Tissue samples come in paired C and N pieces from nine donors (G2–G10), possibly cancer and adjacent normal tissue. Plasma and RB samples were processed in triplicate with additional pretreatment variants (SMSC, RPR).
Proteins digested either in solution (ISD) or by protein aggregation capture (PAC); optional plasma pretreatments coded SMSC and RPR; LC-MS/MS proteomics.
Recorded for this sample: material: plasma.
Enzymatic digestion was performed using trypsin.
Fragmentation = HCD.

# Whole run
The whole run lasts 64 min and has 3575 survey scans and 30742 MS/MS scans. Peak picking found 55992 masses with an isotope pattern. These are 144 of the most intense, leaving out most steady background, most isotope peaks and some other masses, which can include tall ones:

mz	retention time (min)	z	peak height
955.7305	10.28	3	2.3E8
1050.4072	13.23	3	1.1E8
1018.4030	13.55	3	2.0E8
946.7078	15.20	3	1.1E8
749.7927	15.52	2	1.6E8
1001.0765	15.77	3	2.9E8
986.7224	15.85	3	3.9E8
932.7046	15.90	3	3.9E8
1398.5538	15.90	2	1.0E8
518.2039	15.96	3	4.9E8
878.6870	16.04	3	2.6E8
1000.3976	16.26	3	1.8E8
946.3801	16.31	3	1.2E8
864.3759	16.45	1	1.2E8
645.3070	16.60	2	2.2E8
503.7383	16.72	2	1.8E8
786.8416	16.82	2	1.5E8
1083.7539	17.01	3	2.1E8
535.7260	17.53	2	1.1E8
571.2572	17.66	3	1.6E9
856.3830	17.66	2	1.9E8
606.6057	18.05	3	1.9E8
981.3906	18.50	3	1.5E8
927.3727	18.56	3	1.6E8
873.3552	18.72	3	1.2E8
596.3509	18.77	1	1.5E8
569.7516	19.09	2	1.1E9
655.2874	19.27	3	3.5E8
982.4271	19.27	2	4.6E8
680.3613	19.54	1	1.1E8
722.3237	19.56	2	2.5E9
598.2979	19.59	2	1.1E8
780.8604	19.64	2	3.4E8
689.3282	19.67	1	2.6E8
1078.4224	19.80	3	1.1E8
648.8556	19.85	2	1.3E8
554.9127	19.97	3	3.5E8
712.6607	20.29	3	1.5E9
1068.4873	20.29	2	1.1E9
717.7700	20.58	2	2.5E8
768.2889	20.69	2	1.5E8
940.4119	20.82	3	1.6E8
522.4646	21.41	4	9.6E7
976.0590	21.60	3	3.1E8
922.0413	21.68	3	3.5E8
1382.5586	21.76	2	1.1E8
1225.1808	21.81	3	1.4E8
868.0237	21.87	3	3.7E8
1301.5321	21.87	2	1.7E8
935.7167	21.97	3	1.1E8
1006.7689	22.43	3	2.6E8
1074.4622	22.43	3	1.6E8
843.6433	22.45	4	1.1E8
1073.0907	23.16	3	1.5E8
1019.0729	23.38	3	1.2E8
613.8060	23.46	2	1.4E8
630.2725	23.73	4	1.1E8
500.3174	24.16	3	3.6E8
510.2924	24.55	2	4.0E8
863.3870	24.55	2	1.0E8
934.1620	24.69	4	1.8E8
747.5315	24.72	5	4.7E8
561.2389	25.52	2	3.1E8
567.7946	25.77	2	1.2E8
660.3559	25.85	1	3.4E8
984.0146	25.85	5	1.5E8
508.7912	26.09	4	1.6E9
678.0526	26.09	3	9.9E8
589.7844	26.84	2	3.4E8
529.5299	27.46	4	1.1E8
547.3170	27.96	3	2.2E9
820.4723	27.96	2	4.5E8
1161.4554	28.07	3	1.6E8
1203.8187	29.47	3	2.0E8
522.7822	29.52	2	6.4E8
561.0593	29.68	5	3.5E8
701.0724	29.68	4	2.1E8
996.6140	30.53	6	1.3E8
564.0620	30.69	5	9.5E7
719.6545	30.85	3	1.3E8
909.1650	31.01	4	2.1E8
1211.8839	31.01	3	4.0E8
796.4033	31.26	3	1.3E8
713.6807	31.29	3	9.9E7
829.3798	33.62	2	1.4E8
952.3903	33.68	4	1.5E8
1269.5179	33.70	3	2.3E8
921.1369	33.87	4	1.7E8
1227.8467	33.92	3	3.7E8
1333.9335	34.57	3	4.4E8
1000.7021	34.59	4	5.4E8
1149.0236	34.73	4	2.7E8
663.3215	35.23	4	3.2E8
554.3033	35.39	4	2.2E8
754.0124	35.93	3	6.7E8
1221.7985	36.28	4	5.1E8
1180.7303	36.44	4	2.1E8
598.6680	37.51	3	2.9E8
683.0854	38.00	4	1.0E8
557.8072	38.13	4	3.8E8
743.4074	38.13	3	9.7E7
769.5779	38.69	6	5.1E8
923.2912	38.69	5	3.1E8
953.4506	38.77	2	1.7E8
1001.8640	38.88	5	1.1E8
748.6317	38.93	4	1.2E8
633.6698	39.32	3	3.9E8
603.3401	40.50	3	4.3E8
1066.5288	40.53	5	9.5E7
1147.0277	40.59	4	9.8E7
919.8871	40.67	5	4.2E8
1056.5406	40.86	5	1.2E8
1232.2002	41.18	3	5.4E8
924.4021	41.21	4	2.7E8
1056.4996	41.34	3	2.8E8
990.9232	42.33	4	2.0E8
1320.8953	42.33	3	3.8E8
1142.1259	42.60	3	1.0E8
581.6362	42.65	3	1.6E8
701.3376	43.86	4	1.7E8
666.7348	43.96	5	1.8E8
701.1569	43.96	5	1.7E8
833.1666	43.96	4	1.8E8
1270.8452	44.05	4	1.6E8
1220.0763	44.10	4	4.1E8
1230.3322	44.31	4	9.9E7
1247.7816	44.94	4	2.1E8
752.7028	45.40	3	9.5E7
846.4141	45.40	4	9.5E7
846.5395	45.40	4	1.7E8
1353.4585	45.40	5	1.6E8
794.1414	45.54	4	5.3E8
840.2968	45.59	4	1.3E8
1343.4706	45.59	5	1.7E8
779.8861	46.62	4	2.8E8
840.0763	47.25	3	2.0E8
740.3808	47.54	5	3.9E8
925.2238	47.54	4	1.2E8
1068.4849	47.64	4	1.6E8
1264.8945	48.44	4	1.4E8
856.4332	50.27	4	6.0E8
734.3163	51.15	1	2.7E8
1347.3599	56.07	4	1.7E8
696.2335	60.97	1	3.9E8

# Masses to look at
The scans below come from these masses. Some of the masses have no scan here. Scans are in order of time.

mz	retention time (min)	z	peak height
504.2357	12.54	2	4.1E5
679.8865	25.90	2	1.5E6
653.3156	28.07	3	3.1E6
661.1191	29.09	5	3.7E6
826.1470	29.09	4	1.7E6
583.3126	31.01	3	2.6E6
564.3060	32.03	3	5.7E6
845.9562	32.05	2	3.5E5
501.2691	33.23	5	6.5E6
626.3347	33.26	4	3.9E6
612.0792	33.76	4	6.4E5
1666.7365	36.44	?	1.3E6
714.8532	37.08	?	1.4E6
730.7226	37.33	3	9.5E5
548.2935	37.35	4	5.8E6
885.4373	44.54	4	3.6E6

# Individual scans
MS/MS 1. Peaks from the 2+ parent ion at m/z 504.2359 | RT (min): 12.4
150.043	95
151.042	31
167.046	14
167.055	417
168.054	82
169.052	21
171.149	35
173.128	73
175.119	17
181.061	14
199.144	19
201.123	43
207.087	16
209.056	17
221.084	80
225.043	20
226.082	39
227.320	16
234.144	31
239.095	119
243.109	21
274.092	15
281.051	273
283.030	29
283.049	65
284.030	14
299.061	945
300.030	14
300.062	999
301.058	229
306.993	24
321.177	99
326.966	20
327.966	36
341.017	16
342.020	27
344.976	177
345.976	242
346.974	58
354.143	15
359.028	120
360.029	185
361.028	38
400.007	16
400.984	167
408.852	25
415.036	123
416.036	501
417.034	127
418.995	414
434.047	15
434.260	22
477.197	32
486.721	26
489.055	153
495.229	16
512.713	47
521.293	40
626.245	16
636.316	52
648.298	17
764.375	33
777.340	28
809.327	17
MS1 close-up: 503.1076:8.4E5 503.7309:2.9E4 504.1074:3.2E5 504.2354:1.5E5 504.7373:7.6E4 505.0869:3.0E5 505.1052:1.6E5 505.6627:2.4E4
Candidate: ENQDSISSK
Probability correct: 0.90
Identified fragments:
150.043	95	unassigned
151.042	31	unassigned
167.046	14	unassigned
167.055	417	unassigned
168.054	82	unassigned
169.052	21	unassigned
171.149	35	unassigned
173.128	73	unassigned
175.119	17	unassigned
181.061	14	unassigned
199.144	19	unassigned
201.123	43	unassigned
207.087	16	unassigned
209.056	17	unassigned
221.084	80	unassigned
225.043	20	unassigned
226.082	39	b2-H2O
227.320	16	unassigned
234.144	31	y2
239.095	119	unassigned
243.109	21	unassigned
274.092	15	unassigned
281.051	273	unassigned
283.030	29	unassigned
283.049	65	unassigned
284.030	14	unassigned
299.061	945	unassigned
300.030	14	unassigned
300.062	999	unassigned
301.058	229	unassigned
306.993	24	unassigned
321.177	99	y3
326.966	20	unassigned
327.966	36	unassigned
341.017	16	unassigned
342.020	27	unassigned
344.976	177	unassigned
345.976	242	unassigned
346.974	58	unassigned
354.143	15	b3-H2O
359.028	120	unassigned
360.029	185	unassigned
361.028	38	unassigned
400.007	16	unassigned
400.984	167	unassigned
408.852	25	unassigned
415.036	123	unassigned
416.036	501	unassigned
417.034	127	unassigned
418.995	414	unassigned
434.047	15	unassigned
434.260	22	y4
477.197	32	unassigned
486.721	26	unassigned
489.055	153	unassigned
495.229	16	prec-H2O(2+)
512.713	47	unassigned
521.293	40	y5
626.245	16	unassigned
636.316	52	y6
648.298	17	unassigned
764.375	33	y7
777.340	28	unassigned
809.327	17	unassigned

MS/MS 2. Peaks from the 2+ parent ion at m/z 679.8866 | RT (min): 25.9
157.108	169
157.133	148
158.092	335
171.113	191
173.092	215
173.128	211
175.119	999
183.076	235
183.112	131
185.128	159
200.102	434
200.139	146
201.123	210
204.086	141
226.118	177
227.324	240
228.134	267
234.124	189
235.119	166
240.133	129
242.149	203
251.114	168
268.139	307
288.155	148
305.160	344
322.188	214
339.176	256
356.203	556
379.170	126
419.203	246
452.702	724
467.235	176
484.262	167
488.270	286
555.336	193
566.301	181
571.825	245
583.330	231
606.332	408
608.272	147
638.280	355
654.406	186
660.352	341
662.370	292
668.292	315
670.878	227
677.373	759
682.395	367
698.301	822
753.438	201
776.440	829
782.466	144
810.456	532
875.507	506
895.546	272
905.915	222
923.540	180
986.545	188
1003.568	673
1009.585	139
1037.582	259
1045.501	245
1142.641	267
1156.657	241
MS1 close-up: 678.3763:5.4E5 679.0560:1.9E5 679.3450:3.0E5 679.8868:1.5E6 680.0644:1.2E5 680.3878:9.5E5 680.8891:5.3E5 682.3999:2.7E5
Candidate: AQRQVVAGLNFR
Probability correct: 0.99
Identified fragments:
157.108	169	y1-H2O
157.133	148	unassigned
158.092	335	y1-NH3
171.113	191	int. VA
173.092	215	unassigned
173.128	211	unassigned
175.119	999	y1
183.076	235	b2-NH3
183.112	131	unassigned
185.128	159	unassigned
200.102	434	b2
200.139	146	int. QV-CO
201.123	210	unassigned
204.086	141	unassigned
226.118	177	unassigned
227.324	240	unassigned
228.134	267	int. QV
234.124	189	unassigned
235.119	166	unassigned
240.133	129	unassigned
242.149	203	int. AGL
251.114	168	unassigned
268.139	307	unassigned
288.155	148	unassigned
305.160	344	y2-NH3
322.188	214	y2
339.176	256	b3-NH3
356.203	556	b3
379.170	126	unassigned
419.203	246	y3-NH3
452.702	724	unassigned
467.235	176	b4-NH3
484.262	167	b4
488.270	286	unassigned
555.336	193	a5
566.301	181	b5-NH3
571.825	245	y10-NH3(2+)
583.330	231	b5
606.332	408	y5
608.272	147	unassigned
638.280	355	unassigned
654.406	186	a6
660.352	341	unassigned
662.370	292	unassigned
668.292	315	unassigned
670.878	227	prec-H2O(2+)
677.373	759	y6
682.395	367	b6
698.301	822	unassigned
753.438	201	b7
776.440	829	y7
782.466	144	a8
810.456	532	b8
875.507	506	y8
895.546	272	a9
905.915	222	unassigned
923.540	180	b9
986.545	188	y9-NH3
1003.568	673	y9
1009.585	139	a10
1037.582	259	b10
1045.501	245	unassigned
1142.641	267	y10-NH3
1156.657	241	unassigned

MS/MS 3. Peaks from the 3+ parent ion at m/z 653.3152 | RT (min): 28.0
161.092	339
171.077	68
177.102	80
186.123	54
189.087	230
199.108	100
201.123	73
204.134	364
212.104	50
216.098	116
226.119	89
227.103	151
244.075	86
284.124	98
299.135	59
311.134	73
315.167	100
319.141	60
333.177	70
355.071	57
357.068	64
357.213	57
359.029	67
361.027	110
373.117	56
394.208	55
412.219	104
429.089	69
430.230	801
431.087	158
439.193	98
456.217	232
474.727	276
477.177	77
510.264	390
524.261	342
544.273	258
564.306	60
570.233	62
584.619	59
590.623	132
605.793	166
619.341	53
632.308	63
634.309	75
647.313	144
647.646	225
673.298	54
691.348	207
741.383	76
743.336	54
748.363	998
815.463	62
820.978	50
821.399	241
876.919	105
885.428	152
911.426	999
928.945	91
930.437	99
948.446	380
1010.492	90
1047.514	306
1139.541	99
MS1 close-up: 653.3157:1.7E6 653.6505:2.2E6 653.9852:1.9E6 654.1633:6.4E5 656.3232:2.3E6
Candidate: TSQC(+57.02)TLKEVYGFNPEGK
Probability correct: 0.99
Identified fragments:
161.092	339	a2
171.077	68	b2-H2O
177.102	80	unassigned
186.123	54	y2-H2O
189.087	230	b2
199.108	100	int. PE-CO
201.123	73	unassigned
204.134	364	y2
212.104	50	int. NP
216.098	116	int. SQ
226.119	89	unassigned
227.103	151	int. PE
244.075	86	unassigned
284.124	98	int. PEG
299.135	59	b3-H2O
311.134	73	unassigned
315.167	100	y3-H2O
319.141	60	int. GFN
333.177	70	y3
355.071	57	unassigned
357.068	64	unassigned
357.213	57	int. KEV
359.029	67	unassigned
361.027	110	unassigned
373.117	56	unassigned
394.208	55	unassigned
412.219	104	y4-H2O
429.089	69	unassigned
430.230	801	y4
431.087	158	unassigned
439.193	98	unassigned
456.217	232	y8(2+)
474.727	276	b8(2+)
477.177	77	b4
510.264	390	unassigned
524.261	342	b9(2+)
544.273	258	y5
564.306	60	unassigned
570.233	62	unassigned
584.619	59	unassigned
590.623	132	y15(3+)
605.793	166	b10(2+)
619.341	53	unassigned
632.308	63	unassigned
634.309	75	b11(2+)
647.313	144	prec-H2O(3+)
647.646	225	prec-NH3(3+)
673.298	54	b6-H2O
691.348	207	y6
741.383	76	y13(2+)
743.336	54	unassigned
748.363	998	y7
815.463	62	unassigned
820.978	50	unassigned
821.399	241	y14(2+)
876.919	105	y15-NH3(2+)
885.428	152	y15(2+)
911.426	999	y8
928.945	91	y16(2+)
930.437	99	b8-H2O
948.446	380	b8
1010.492	90	y9
1047.514	306	b9
1139.541	99	y10

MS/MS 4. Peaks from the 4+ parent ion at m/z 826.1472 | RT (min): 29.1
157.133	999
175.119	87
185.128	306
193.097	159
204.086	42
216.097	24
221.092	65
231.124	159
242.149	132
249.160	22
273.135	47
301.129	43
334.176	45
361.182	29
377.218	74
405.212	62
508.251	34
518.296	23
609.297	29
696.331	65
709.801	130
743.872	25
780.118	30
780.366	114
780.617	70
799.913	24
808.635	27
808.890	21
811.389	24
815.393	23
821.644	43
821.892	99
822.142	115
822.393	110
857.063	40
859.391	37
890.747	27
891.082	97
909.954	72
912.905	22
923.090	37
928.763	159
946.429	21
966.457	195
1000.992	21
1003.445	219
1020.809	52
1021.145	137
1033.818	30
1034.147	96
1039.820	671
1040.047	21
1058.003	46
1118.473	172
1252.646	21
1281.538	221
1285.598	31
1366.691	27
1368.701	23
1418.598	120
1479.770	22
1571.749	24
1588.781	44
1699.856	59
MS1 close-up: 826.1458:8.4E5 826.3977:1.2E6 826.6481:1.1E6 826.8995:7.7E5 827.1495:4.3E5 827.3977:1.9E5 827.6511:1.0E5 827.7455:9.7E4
Candidate: AIGYLNTGYQRQLNYKHYDGSYSTFGER
Probability correct: 0.99
Identified fragments:
157.133	999	a2
175.119	87	y1
185.128	306	b2
193.097	159	int. GY-CO
204.086	42	unassigned
216.097	24	int. NT
221.092	65	int. GY
231.124	159	unassigned
242.149	132	b3
249.160	22	unassigned
273.135	47	int. HY-CO
301.129	43	int. HY
334.176	45	int. IGY
361.182	29	y3
377.218	74	a4
405.212	62	b4
508.251	34	y4
518.296	23	b5
609.297	29	y5
696.331	65	y6
709.801	130	y12(2+)
743.872	25	unassigned
780.118	30	y26(4+)
780.366	114	unassigned
780.617	70	unassigned
799.913	24	unassigned
808.635	27	unassigned
808.890	21	unassigned
811.389	24	unassigned
815.393	23	unassigned
821.644	43	prec-H2O(4+)
821.892	99	prec-NH3(4+)
822.142	115	prec-NH3(4+) M+1
822.393	110	prec-NH3(4+) M+2
857.063	40	y21(3+)
859.391	37	y7
890.747	27	y22(3+)
891.082	97	unassigned
909.954	72	unassigned
912.905	22	unassigned
923.090	37	unassigned
928.763	159	y23(3+)
946.429	21	y8
966.457	195	y24(3+)
1000.992	21	unassigned
1003.445	219	y9
1020.809	52	y25(3+)
1021.145	137	y25(3+) M+1
1033.818	30	unassigned
1034.147	96	unassigned
1039.820	671	y26(3+)
1040.047	21	unassigned
1058.003	46	unassigned
1118.473	172	y10
1252.646	21	unassigned
1281.538	221	y11
1285.598	31	unassigned
1366.691	27	unassigned
1368.701	23	unassigned
1418.598	120	y12
1479.770	22	unassigned
1571.749	24	unassigned
1588.781	44	unassigned
1699.856	59	unassigned

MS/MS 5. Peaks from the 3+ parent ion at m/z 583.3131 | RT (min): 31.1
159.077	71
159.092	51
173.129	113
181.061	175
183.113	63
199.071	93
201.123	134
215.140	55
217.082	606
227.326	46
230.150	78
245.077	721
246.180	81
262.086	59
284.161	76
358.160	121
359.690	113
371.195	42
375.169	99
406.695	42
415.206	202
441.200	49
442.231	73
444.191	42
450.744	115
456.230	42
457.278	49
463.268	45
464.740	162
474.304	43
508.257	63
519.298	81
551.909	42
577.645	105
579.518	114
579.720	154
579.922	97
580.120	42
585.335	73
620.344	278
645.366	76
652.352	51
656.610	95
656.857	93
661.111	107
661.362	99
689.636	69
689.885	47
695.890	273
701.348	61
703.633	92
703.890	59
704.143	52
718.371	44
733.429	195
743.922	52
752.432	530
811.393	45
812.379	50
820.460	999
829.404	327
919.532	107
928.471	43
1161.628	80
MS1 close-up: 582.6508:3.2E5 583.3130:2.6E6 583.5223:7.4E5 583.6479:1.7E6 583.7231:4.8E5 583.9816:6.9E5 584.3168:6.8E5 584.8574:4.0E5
Candidate: DELTKNQVSLTC(+57.02)LVK
Probability correct: 0.99
Identified fragments:
159.077	71	unassigned
159.092	51	unassigned
173.129	113	int. SL-CO
181.061	175	unassigned
183.113	63	int. SL-H2O
199.071	93	unassigned
201.123	134	int. SL
215.140	55	int. LT
217.082	606	a2
227.326	46	unassigned
230.150	78	int. TK
245.077	721	b2
246.180	81	y2
262.086	59	int. TC(+57.02)
284.161	76	unassigned
358.160	121	b3
359.690	113	unassigned
371.195	42	unassigned
375.169	99	int. LTC(+57.02)
406.695	42	b7-NH3(2+)
415.206	202	b7(2+)
441.200	49	b4-H2O
442.231	73	unassigned
444.191	42	unassigned
450.744	115	unassigned
456.230	42	b8-NH3(2+)
457.278	49	int. LTKN
463.268	45	unassigned
464.740	162	b8(2+)
474.304	43	unassigned
508.257	63	b9(2+)
519.298	81	y4
551.909	42	unassigned
577.645	105	unassigned
579.518	114	unassigned
579.720	154	unassigned
579.922	97	unassigned
580.120	42	unassigned
585.335	73	unassigned
620.344	278	y5
645.366	76	y11(2+)
652.352	51	unassigned
656.610	95	unassigned
656.857	93	unassigned
661.111	107	unassigned
661.362	99	unassigned
689.636	69	unassigned
689.885	47	unassigned
695.890	273	y12(2+)
701.348	61	b6
703.633	92	unassigned
703.890	59	unassigned
704.143	52	unassigned
718.371	44	unassigned
733.429	195	y6
743.922	52	y13-NH3(2+)
752.432	530	y13(2+)
811.393	45	b7-H2O
812.379	50	b7-NH3
820.460	999	y7
829.404	327	b7
919.532	107	y8
928.471	43	b8
1161.628	80	y10

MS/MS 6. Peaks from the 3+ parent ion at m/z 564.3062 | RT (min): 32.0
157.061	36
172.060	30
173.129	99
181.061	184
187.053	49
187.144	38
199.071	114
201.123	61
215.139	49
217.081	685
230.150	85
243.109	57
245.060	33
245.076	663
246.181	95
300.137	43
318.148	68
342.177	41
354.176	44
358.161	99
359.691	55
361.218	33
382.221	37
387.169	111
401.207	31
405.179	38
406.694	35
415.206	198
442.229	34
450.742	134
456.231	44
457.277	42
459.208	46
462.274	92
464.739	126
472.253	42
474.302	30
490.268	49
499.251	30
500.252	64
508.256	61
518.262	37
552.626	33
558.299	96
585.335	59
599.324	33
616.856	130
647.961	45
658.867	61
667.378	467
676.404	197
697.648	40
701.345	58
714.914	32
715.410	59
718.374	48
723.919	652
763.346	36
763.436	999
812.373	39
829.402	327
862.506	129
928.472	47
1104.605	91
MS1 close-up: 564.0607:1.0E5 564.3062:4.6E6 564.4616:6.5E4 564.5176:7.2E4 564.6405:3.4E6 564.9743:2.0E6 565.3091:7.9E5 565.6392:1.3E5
Relative to scan 5, this peptide measures about 57.02 Da lighter. The peaks in common include that scan's b3, b6, b7, b7(2+), b8, b8(2+), b9(2+) and y2. Moved by the same mass: that scan's y4 to 462.27, y6 to 676.40, y7 to 763.44, y8 to 862.51, y10 to 1104.61.
Candidate: DELTKNQVSLTCLVK
Probability correct: 0.99
Identified fragments:
157.061	36	unassigned
172.060	30	unassigned
173.129	99	int. SL-CO
181.061	184	unassigned
187.053	49	unassigned
187.144	38	int. LT-CO
199.071	114	unassigned
201.123	61	int. SL
215.139	49	int. LT
217.081	685	a2
230.150	85	int. TK
243.109	57	int. NQ
245.060	33	unassigned
245.076	663	b2
246.181	95	y2
300.137	43	int. LTC-H2O
318.148	68	int. LTC
342.177	41	int. NQV
354.176	44	unassigned
358.161	99	b3
359.691	55	unassigned
361.218	33	unassigned
382.221	37	y7(2+)
387.169	111	unassigned
401.207	31	unassigned
405.179	38	int. SLTC
406.694	35	b7-NH3(2+)
415.206	198	b7(2+)
442.229	34	unassigned
450.742	134	unassigned
456.231	44	b8-NH3(2+)
457.277	42	int. LTKN
459.208	46	b4
462.274	92	y4
464.739	126	b8(2+)
472.253	42	int. TKNQ
474.302	30	unassigned
490.268	49	unassigned
499.251	30	b9-H2O(2+)
500.252	64	unassigned
508.256	61	b9(2+)
518.262	37	unassigned
552.626	33	unassigned
558.299	96	prec-H2O(3+)
585.335	59	unassigned
599.324	33	unassigned
616.856	130	y11(2+)
647.961	45	unassigned
658.867	61	y12-NH3(2+)
667.378	467	y12(2+)
676.404	197	y6
697.648	40	unassigned
701.345	58	b6
714.914	32	y13-H2O(2+)
715.410	59	y13-NH3(2+)
718.374	48	unassigned
723.919	652	y13(2+)
763.346	36	unassigned
763.436	999	y7
812.373	39	b7-NH3
829.402	327	b7
862.506	129	y8
928.472	47	b8
1104.605	91	y10

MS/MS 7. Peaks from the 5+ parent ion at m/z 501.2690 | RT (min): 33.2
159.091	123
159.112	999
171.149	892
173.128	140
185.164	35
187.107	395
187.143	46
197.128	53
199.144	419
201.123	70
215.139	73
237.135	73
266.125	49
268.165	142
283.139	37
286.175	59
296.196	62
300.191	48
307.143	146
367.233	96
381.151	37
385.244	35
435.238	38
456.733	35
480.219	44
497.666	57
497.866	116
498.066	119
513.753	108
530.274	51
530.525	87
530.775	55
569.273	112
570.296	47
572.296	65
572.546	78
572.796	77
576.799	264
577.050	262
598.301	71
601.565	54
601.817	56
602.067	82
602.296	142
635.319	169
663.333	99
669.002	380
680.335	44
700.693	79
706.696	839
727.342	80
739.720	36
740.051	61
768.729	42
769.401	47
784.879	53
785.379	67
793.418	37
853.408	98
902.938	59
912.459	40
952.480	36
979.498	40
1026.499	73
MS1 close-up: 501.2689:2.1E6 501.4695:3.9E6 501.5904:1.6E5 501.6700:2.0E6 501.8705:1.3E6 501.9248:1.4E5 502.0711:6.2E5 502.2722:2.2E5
Candidate: VVSVLTVVHQDWLNGKEYKC(+57.02)K
Probability correct: 0.99
Identified fragments:
159.091	123	W immonium
159.112	999	int. VS-CO
171.149	892	a2
173.128	140	int. TV-CO
185.164	35	unassigned
187.107	395	int. VS
187.143	46	int. LT-CO
197.128	53	int. LT-H2O
199.144	419	b2
201.123	70	int. TV
215.139	73	int. LT
237.135	73	int. VH
266.125	49	int. HQ
268.165	142	b3-H2O
283.139	37	unassigned
286.175	59	b3
296.196	62	unassigned
300.191	48	int. SVL
307.143	146	y2
367.233	96	b4-H2O
381.151	37	int. HQD
385.244	35	b4
435.238	38	y3
456.733	35	y7(2+)
480.219	44	int. VHQD
497.666	57	prec-H2O(5+)
497.866	116	prec-NH3(5+)
498.066	119	prec-NH3(5+) M+1
513.753	108	y8(2+)
530.274	51	unassigned
530.525	87	unassigned
530.775	55	unassigned
569.273	112	y13(3+)
570.296	47	y9(2+)
572.296	65	unassigned
572.546	78	unassigned
572.796	77	unassigned
576.799	264	unassigned
577.050	262	unassigned
598.301	71	y4
601.565	54	unassigned
601.817	56	unassigned
602.067	82	unassigned
602.296	142	y14(3+)
635.319	169	y15(3+)
663.333	99	y10(2+)
669.002	380	y16(3+)
680.335	44	unassigned
700.693	79	unassigned
706.696	839	y17(3+)
727.342	80	y5
739.720	36	y18(3+)
740.051	61	y18(3+) M+1
768.729	42	y19(3+)
769.401	47	unassigned
784.879	53	y12(2+)
785.379	67	y12(2+) M+1
793.418	37	unassigned
853.408	98	y13(2+)
902.938	59	y14(2+)
912.459	40	y7
952.480	36	y15(2+)
979.498	40	unassigned
1026.499	73	y8

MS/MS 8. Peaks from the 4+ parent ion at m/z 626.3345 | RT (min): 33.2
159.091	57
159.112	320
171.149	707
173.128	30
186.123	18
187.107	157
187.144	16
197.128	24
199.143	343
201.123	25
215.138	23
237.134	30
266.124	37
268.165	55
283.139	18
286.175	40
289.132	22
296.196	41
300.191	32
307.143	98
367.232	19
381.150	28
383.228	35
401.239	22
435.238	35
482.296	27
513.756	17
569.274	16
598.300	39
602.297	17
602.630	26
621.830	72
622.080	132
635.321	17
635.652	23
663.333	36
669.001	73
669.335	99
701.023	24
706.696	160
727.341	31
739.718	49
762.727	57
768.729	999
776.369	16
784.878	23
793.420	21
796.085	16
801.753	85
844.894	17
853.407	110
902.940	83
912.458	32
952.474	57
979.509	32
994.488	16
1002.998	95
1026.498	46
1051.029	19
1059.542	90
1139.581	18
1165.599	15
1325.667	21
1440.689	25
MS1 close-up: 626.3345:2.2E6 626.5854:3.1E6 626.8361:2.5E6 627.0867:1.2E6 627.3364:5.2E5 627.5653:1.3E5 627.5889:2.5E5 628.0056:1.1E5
Same neutral mass as scan 7, at another charge and at about the same time. Shared peaks include scan 7's y14(2+), y14(3+), y15(2+), y15(3+), y16(3+), y17(3+), y18(3+) and y19(3+).
Candidate: VVSVLTVVHQDWLNGKEYKC(+57.02)K
Probability correct: 0.99
Identified fragments:
159.091	57	W immonium
159.112	320	int. VS-CO
171.149	707	a2
173.128	30	int. TV-CO
186.123	18	int. GK
187.107	157	int. VS
187.144	16	int. LT-CO
197.128	24	int. LT-H2O
199.143	343	b2
201.123	25	int. TV
215.138	23	int. LT
237.134	30	int. VH
266.124	37	int. HQ
268.165	55	b3-H2O
283.139	18	unassigned
286.175	40	b3
289.132	22	y2-H2O
296.196	41	unassigned
300.191	32	int. SVL
307.143	98	y2
367.232	19	b4-H2O
381.150	28	int. HQD
383.228	35	unassigned
401.239	22	int. SVLT
435.238	35	y3
482.296	27	unassigned
513.756	17	y8(2+)
569.274	16	y13(3+)
598.300	39	y4
602.297	17	y14(3+)
602.630	26	y14(3+) M+1
621.830	72	prec-H2O(4+)
622.080	132	prec-NH3(4+)
635.321	17	y15(3+)
635.652	23	y15(3+) M+1
663.333	36	y10(2+)
669.001	73	y16(3+)
669.335	99	y16(3+) M+1
701.023	24	unassigned
706.696	160	y17(3+)
727.341	31	y5
739.718	49	y18(3+)
762.727	57	unassigned
768.729	999	y19(3+)
776.369	16	y12-NH3(2+)
784.878	23	y12(2+)
793.420	21	unassigned
796.085	16	unassigned
801.753	85	y20(3+)
844.894	17	y13-NH3(2+)
853.407	110	y13(2+)
902.940	83	y14(2+)
912.458	32	y7
952.474	57	y15(2+)
979.509	32	unassigned
994.488	16	y16-NH3(2+)
1002.998	95	y16(2+)
1026.498	46	y8
1051.029	19	y17-NH3(2+)
1059.542	90	y17(2+)
1139.581	18	y9
1165.599	15	unassigned
1325.667	21	y10
1440.689	25	y11

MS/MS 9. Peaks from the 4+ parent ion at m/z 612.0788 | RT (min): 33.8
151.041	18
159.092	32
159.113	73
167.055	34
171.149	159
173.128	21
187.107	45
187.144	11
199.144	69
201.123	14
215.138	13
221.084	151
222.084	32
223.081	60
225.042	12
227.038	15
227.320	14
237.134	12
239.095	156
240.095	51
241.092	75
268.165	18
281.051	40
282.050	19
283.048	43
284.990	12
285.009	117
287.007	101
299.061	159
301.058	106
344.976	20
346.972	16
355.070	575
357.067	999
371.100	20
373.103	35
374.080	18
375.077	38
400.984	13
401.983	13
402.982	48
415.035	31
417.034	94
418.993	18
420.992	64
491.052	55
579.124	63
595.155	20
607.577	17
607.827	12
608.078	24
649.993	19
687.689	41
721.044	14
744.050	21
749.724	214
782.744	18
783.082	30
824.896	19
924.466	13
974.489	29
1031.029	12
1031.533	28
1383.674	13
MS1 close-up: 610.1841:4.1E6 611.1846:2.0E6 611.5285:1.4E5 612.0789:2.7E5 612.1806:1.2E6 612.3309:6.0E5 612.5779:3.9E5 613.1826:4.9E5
Candidate: no reliable match

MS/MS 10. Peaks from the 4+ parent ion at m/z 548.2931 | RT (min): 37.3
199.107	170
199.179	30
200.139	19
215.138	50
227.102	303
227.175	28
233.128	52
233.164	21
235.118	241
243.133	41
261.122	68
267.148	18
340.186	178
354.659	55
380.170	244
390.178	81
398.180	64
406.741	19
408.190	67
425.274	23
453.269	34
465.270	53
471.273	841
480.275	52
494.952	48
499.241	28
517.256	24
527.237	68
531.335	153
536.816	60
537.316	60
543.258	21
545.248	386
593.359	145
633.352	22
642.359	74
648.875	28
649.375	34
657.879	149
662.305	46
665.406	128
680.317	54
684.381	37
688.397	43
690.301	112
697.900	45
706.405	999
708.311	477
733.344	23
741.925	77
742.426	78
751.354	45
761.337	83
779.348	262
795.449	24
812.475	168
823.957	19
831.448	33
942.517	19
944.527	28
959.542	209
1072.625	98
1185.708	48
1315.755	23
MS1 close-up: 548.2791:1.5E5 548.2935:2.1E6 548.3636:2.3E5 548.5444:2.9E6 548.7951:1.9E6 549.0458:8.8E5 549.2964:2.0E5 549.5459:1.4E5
Candidate: HPYFYAPELLFFAKRYK
Probability correct: 0.99
Identified fragments:
199.107	170	int. PE-CO
199.179	30	int. LL-CO
200.139	19	int. AK
215.138	50	int. EL-CO
227.102	303	int. PE
227.175	28	int. LL
233.128	52	int. PY-CO
233.164	21	unassigned
235.118	241	b2
243.133	41	int. EL
261.122	68	int. PY
267.148	18	unassigned
340.186	178	int. PEL
354.659	55	b5(2+)
380.170	244	b3-H2O
390.178	81	b6(2+)
398.180	64	b3
406.741	19	y6(2+)
408.190	67	int. PYF
425.274	23	unassigned
453.269	34	int. PELL
465.270	53	unassigned
471.273	841	y11(3+)
480.275	52	y7(2+)
494.952	48	y12(3+)
499.241	28	unassigned
517.256	24	a4
527.237	68	b4-H2O
531.335	153	unassigned
536.816	60	y8(2+)
537.316	60	y8(2+) M+1
543.258	21	unassigned
545.248	386	b4
593.359	145	y9(2+)
633.352	22	unassigned
642.359	74	unassigned
648.875	28	y10-H2O(2+)
649.375	34	y10-H2O(2+) M+1
657.879	149	y10(2+)
662.305	46	unassigned
665.406	128	y5
680.317	54	a5
684.381	37	unassigned
688.397	43	unassigned
690.301	112	b5-H2O
697.900	45	unassigned
706.405	999	y11(2+)
708.311	477	b5
733.344	23	unassigned
741.925	77	y12(2+)
742.426	78	y12(2+) M+1
751.354	45	a6
761.337	83	b6-H2O
779.348	262	b6
795.449	24	y6-NH3
812.475	168	y6
823.957	19	unassigned
831.448	33	unassigned
942.517	19	y7-NH3
944.527	28	unassigned
959.542	209	y7
1072.625	98	y8
1185.708	48	y9
1315.755	23	unassigned

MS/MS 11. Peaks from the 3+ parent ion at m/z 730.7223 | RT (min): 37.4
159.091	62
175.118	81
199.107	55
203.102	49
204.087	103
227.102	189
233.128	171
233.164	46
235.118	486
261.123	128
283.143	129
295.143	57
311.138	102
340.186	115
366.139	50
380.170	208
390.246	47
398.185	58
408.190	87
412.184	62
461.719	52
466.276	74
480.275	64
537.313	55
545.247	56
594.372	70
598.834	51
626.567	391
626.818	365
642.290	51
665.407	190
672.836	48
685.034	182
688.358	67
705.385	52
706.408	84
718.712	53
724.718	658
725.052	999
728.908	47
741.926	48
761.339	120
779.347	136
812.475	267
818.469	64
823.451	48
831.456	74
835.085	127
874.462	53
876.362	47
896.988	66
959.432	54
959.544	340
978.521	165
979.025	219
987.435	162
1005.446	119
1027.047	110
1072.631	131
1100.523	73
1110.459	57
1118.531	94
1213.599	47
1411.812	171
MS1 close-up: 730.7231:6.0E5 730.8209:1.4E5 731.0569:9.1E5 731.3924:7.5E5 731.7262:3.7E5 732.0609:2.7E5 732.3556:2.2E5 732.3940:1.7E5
Same neutral mass as scan 10, in a different charge state and at about the same time. The peaks in common include scan 10's b6, y5, y6, y7, y7(2+), y8, y11(2+) and y12(2+).
Candidate: HPYFYAPELLFFAKRYK
Probability correct: 0.99
Identified fragments:
159.091	62	unassigned
175.118	81	unassigned
199.107	55	int. PE-CO
203.102	49	unassigned
204.087	103	unassigned
227.102	189	int. PE
233.128	171	int. PY-CO
233.164	46	unassigned
235.118	486	b2
261.123	128	int. PY
283.143	129	int. YF-CO
295.143	57	int. FF
311.138	102	int. YF
340.186	115	int. PEL
366.139	50	unassigned
380.170	208	b3-H2O
390.246	47	unassigned
398.185	58	b3
408.190	87	int. PYF
412.184	62	unassigned
461.719	52	unassigned
466.276	74	y3
480.275	64	y7(2+)
537.313	55	unassigned
545.247	56	b4
594.372	70	y4
598.834	51	unassigned
626.567	391	unassigned
626.818	365	unassigned
642.290	51	int. PYFYA
665.407	190	y5
672.836	48	unassigned
685.034	182	y16(3+)
688.358	67	unassigned
705.385	52	unassigned
706.408	84	y11(2+)
718.712	53	unassigned
724.718	658	prec-H2O(3+)
725.052	999	prec-NH3(3+)
728.908	47	unassigned
741.926	48	y12(2+)
761.339	120	b6-H2O
779.347	136	b6
812.475	267	y6
818.469	64	unassigned
823.451	48	y13(2+)
831.456	74	unassigned
835.085	127	unassigned
874.462	53	unassigned
876.362	47	unassigned
896.988	66	y14(2+)
959.432	54	unassigned
959.544	340	y7
978.521	165	y15(2+)
979.025	219	y15(2+) M+1
987.435	162	b8-H2O
1005.446	119	b8
1027.047	110	y16(2+)
1072.631	131	y8
1100.523	73	b9-H2O
1110.459	57	unassigned
1118.531	94	b9
1213.599	47	b10-H2O
1411.812	171	y11

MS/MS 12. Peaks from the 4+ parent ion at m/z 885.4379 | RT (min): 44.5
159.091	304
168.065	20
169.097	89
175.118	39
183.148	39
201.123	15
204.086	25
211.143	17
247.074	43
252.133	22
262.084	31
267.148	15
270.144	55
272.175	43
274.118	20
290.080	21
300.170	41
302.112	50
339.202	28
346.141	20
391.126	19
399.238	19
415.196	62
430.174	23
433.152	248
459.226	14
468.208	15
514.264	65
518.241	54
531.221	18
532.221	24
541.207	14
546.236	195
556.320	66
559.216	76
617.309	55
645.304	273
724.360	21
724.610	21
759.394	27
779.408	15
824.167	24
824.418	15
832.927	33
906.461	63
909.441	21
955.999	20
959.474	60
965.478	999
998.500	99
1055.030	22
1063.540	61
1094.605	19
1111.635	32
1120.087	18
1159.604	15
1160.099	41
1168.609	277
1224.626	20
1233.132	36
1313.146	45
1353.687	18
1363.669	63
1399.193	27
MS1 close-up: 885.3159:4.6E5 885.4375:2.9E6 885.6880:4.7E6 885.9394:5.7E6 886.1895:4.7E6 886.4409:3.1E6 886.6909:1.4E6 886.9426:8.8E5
Candidate: MDWLVPATC(+57.02)EPIQSVFFFSGDKYYRVNLR
Probability correct: 0.99
Identified fragments:
159.091	304	W immonium
168.065	20	unassigned
169.097	89	int. PA
175.118	39	y1
183.148	39	int. PI-CO
201.123	15	unassigned
204.086	25	unassigned
211.143	17	int. PI
247.074	43	b2
252.133	22	int. PAT-H2O
262.084	31	int. TC(+57.02)
267.148	15	unassigned
270.144	55	int. PAT
272.175	43	int. WL-CO
274.118	20	int. DW-CO
290.080	21	int. C(+57.02)E
300.170	41	int. WL
302.112	50	int. DW
339.202	28	int. PIQ
346.141	20	unassigned
391.126	19	int. TC(+57.02)E
399.238	19	int. WLV
415.196	62	int. DWL
430.174	23	int. PATC(+57.02)
433.152	248	b3
459.226	14	unassigned
468.208	15	unassigned
514.264	65	int. DWLV
518.241	54	a4
531.221	18	unassigned
532.221	24	unassigned
541.207	14	unassigned
546.236	195	b4
556.320	66	y8(2+)
559.216	76	int. PATC(+57.02)E
617.309	55	a5
645.304	273	b5
724.360	21	unassigned
724.610	21	unassigned
759.394	27	y12(2+)
779.408	15	y19(3+)
824.167	24	unassigned
824.418	15	y13-NH3(2+)
832.927	33	y13(2+)
906.461	63	y14(2+)
909.441	21	y22(3+)
955.999	20	y15(2+)
959.474	60	unassigned
965.478	999	y24(3+)
998.500	99	y25(3+)
1055.030	22	y17-NH3(2+)
1063.540	61	y17(2+)
1094.605	19	y8-NH3
1111.635	32	y8
1120.087	18	y18(2+)
1159.604	15	y19-H2O(2+)
1160.099	41	y19-NH3(2+)
1168.609	277	y19(2+)
1224.626	20	y20-NH3(2+)
1233.132	36	y20(2+)
1313.146	45	y21(2+)
1353.687	18	y11-NH3
1363.669	63	y22(2+)
1399.193	27	y23(2+)

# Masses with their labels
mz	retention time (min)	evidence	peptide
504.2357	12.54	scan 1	ENQDSISSK
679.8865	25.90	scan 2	AQRQVVAGLNFR
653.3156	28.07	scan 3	TSQC(+57.02)TLKEVYGFNPEGK
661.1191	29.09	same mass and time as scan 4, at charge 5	AIGYLNTGYQRQLNYKHYDGSYSTFGER
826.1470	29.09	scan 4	AIGYLNTGYQRQLNYKHYDGSYSTFGER
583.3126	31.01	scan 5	DELTKNQVSLTC(+57.02)LVK
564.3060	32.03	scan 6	DELTKNQVSLTCLVK
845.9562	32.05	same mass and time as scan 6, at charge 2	DELTKNQVSLTCLVK
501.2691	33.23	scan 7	VVSVLTVVHQDWLNGKEYKC(+57.02)K
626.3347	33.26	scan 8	VVSVLTVVHQDWLNGKEYKC(+57.02)K
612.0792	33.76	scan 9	unknown
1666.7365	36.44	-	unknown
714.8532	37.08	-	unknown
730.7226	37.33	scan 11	HPYFYAPELLFFAKRYK
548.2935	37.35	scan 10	HPYFYAPELLFFAKRYK
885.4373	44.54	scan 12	MDWLVPATC(+57.02)EPIQSVFFFSGDKYYRVNLR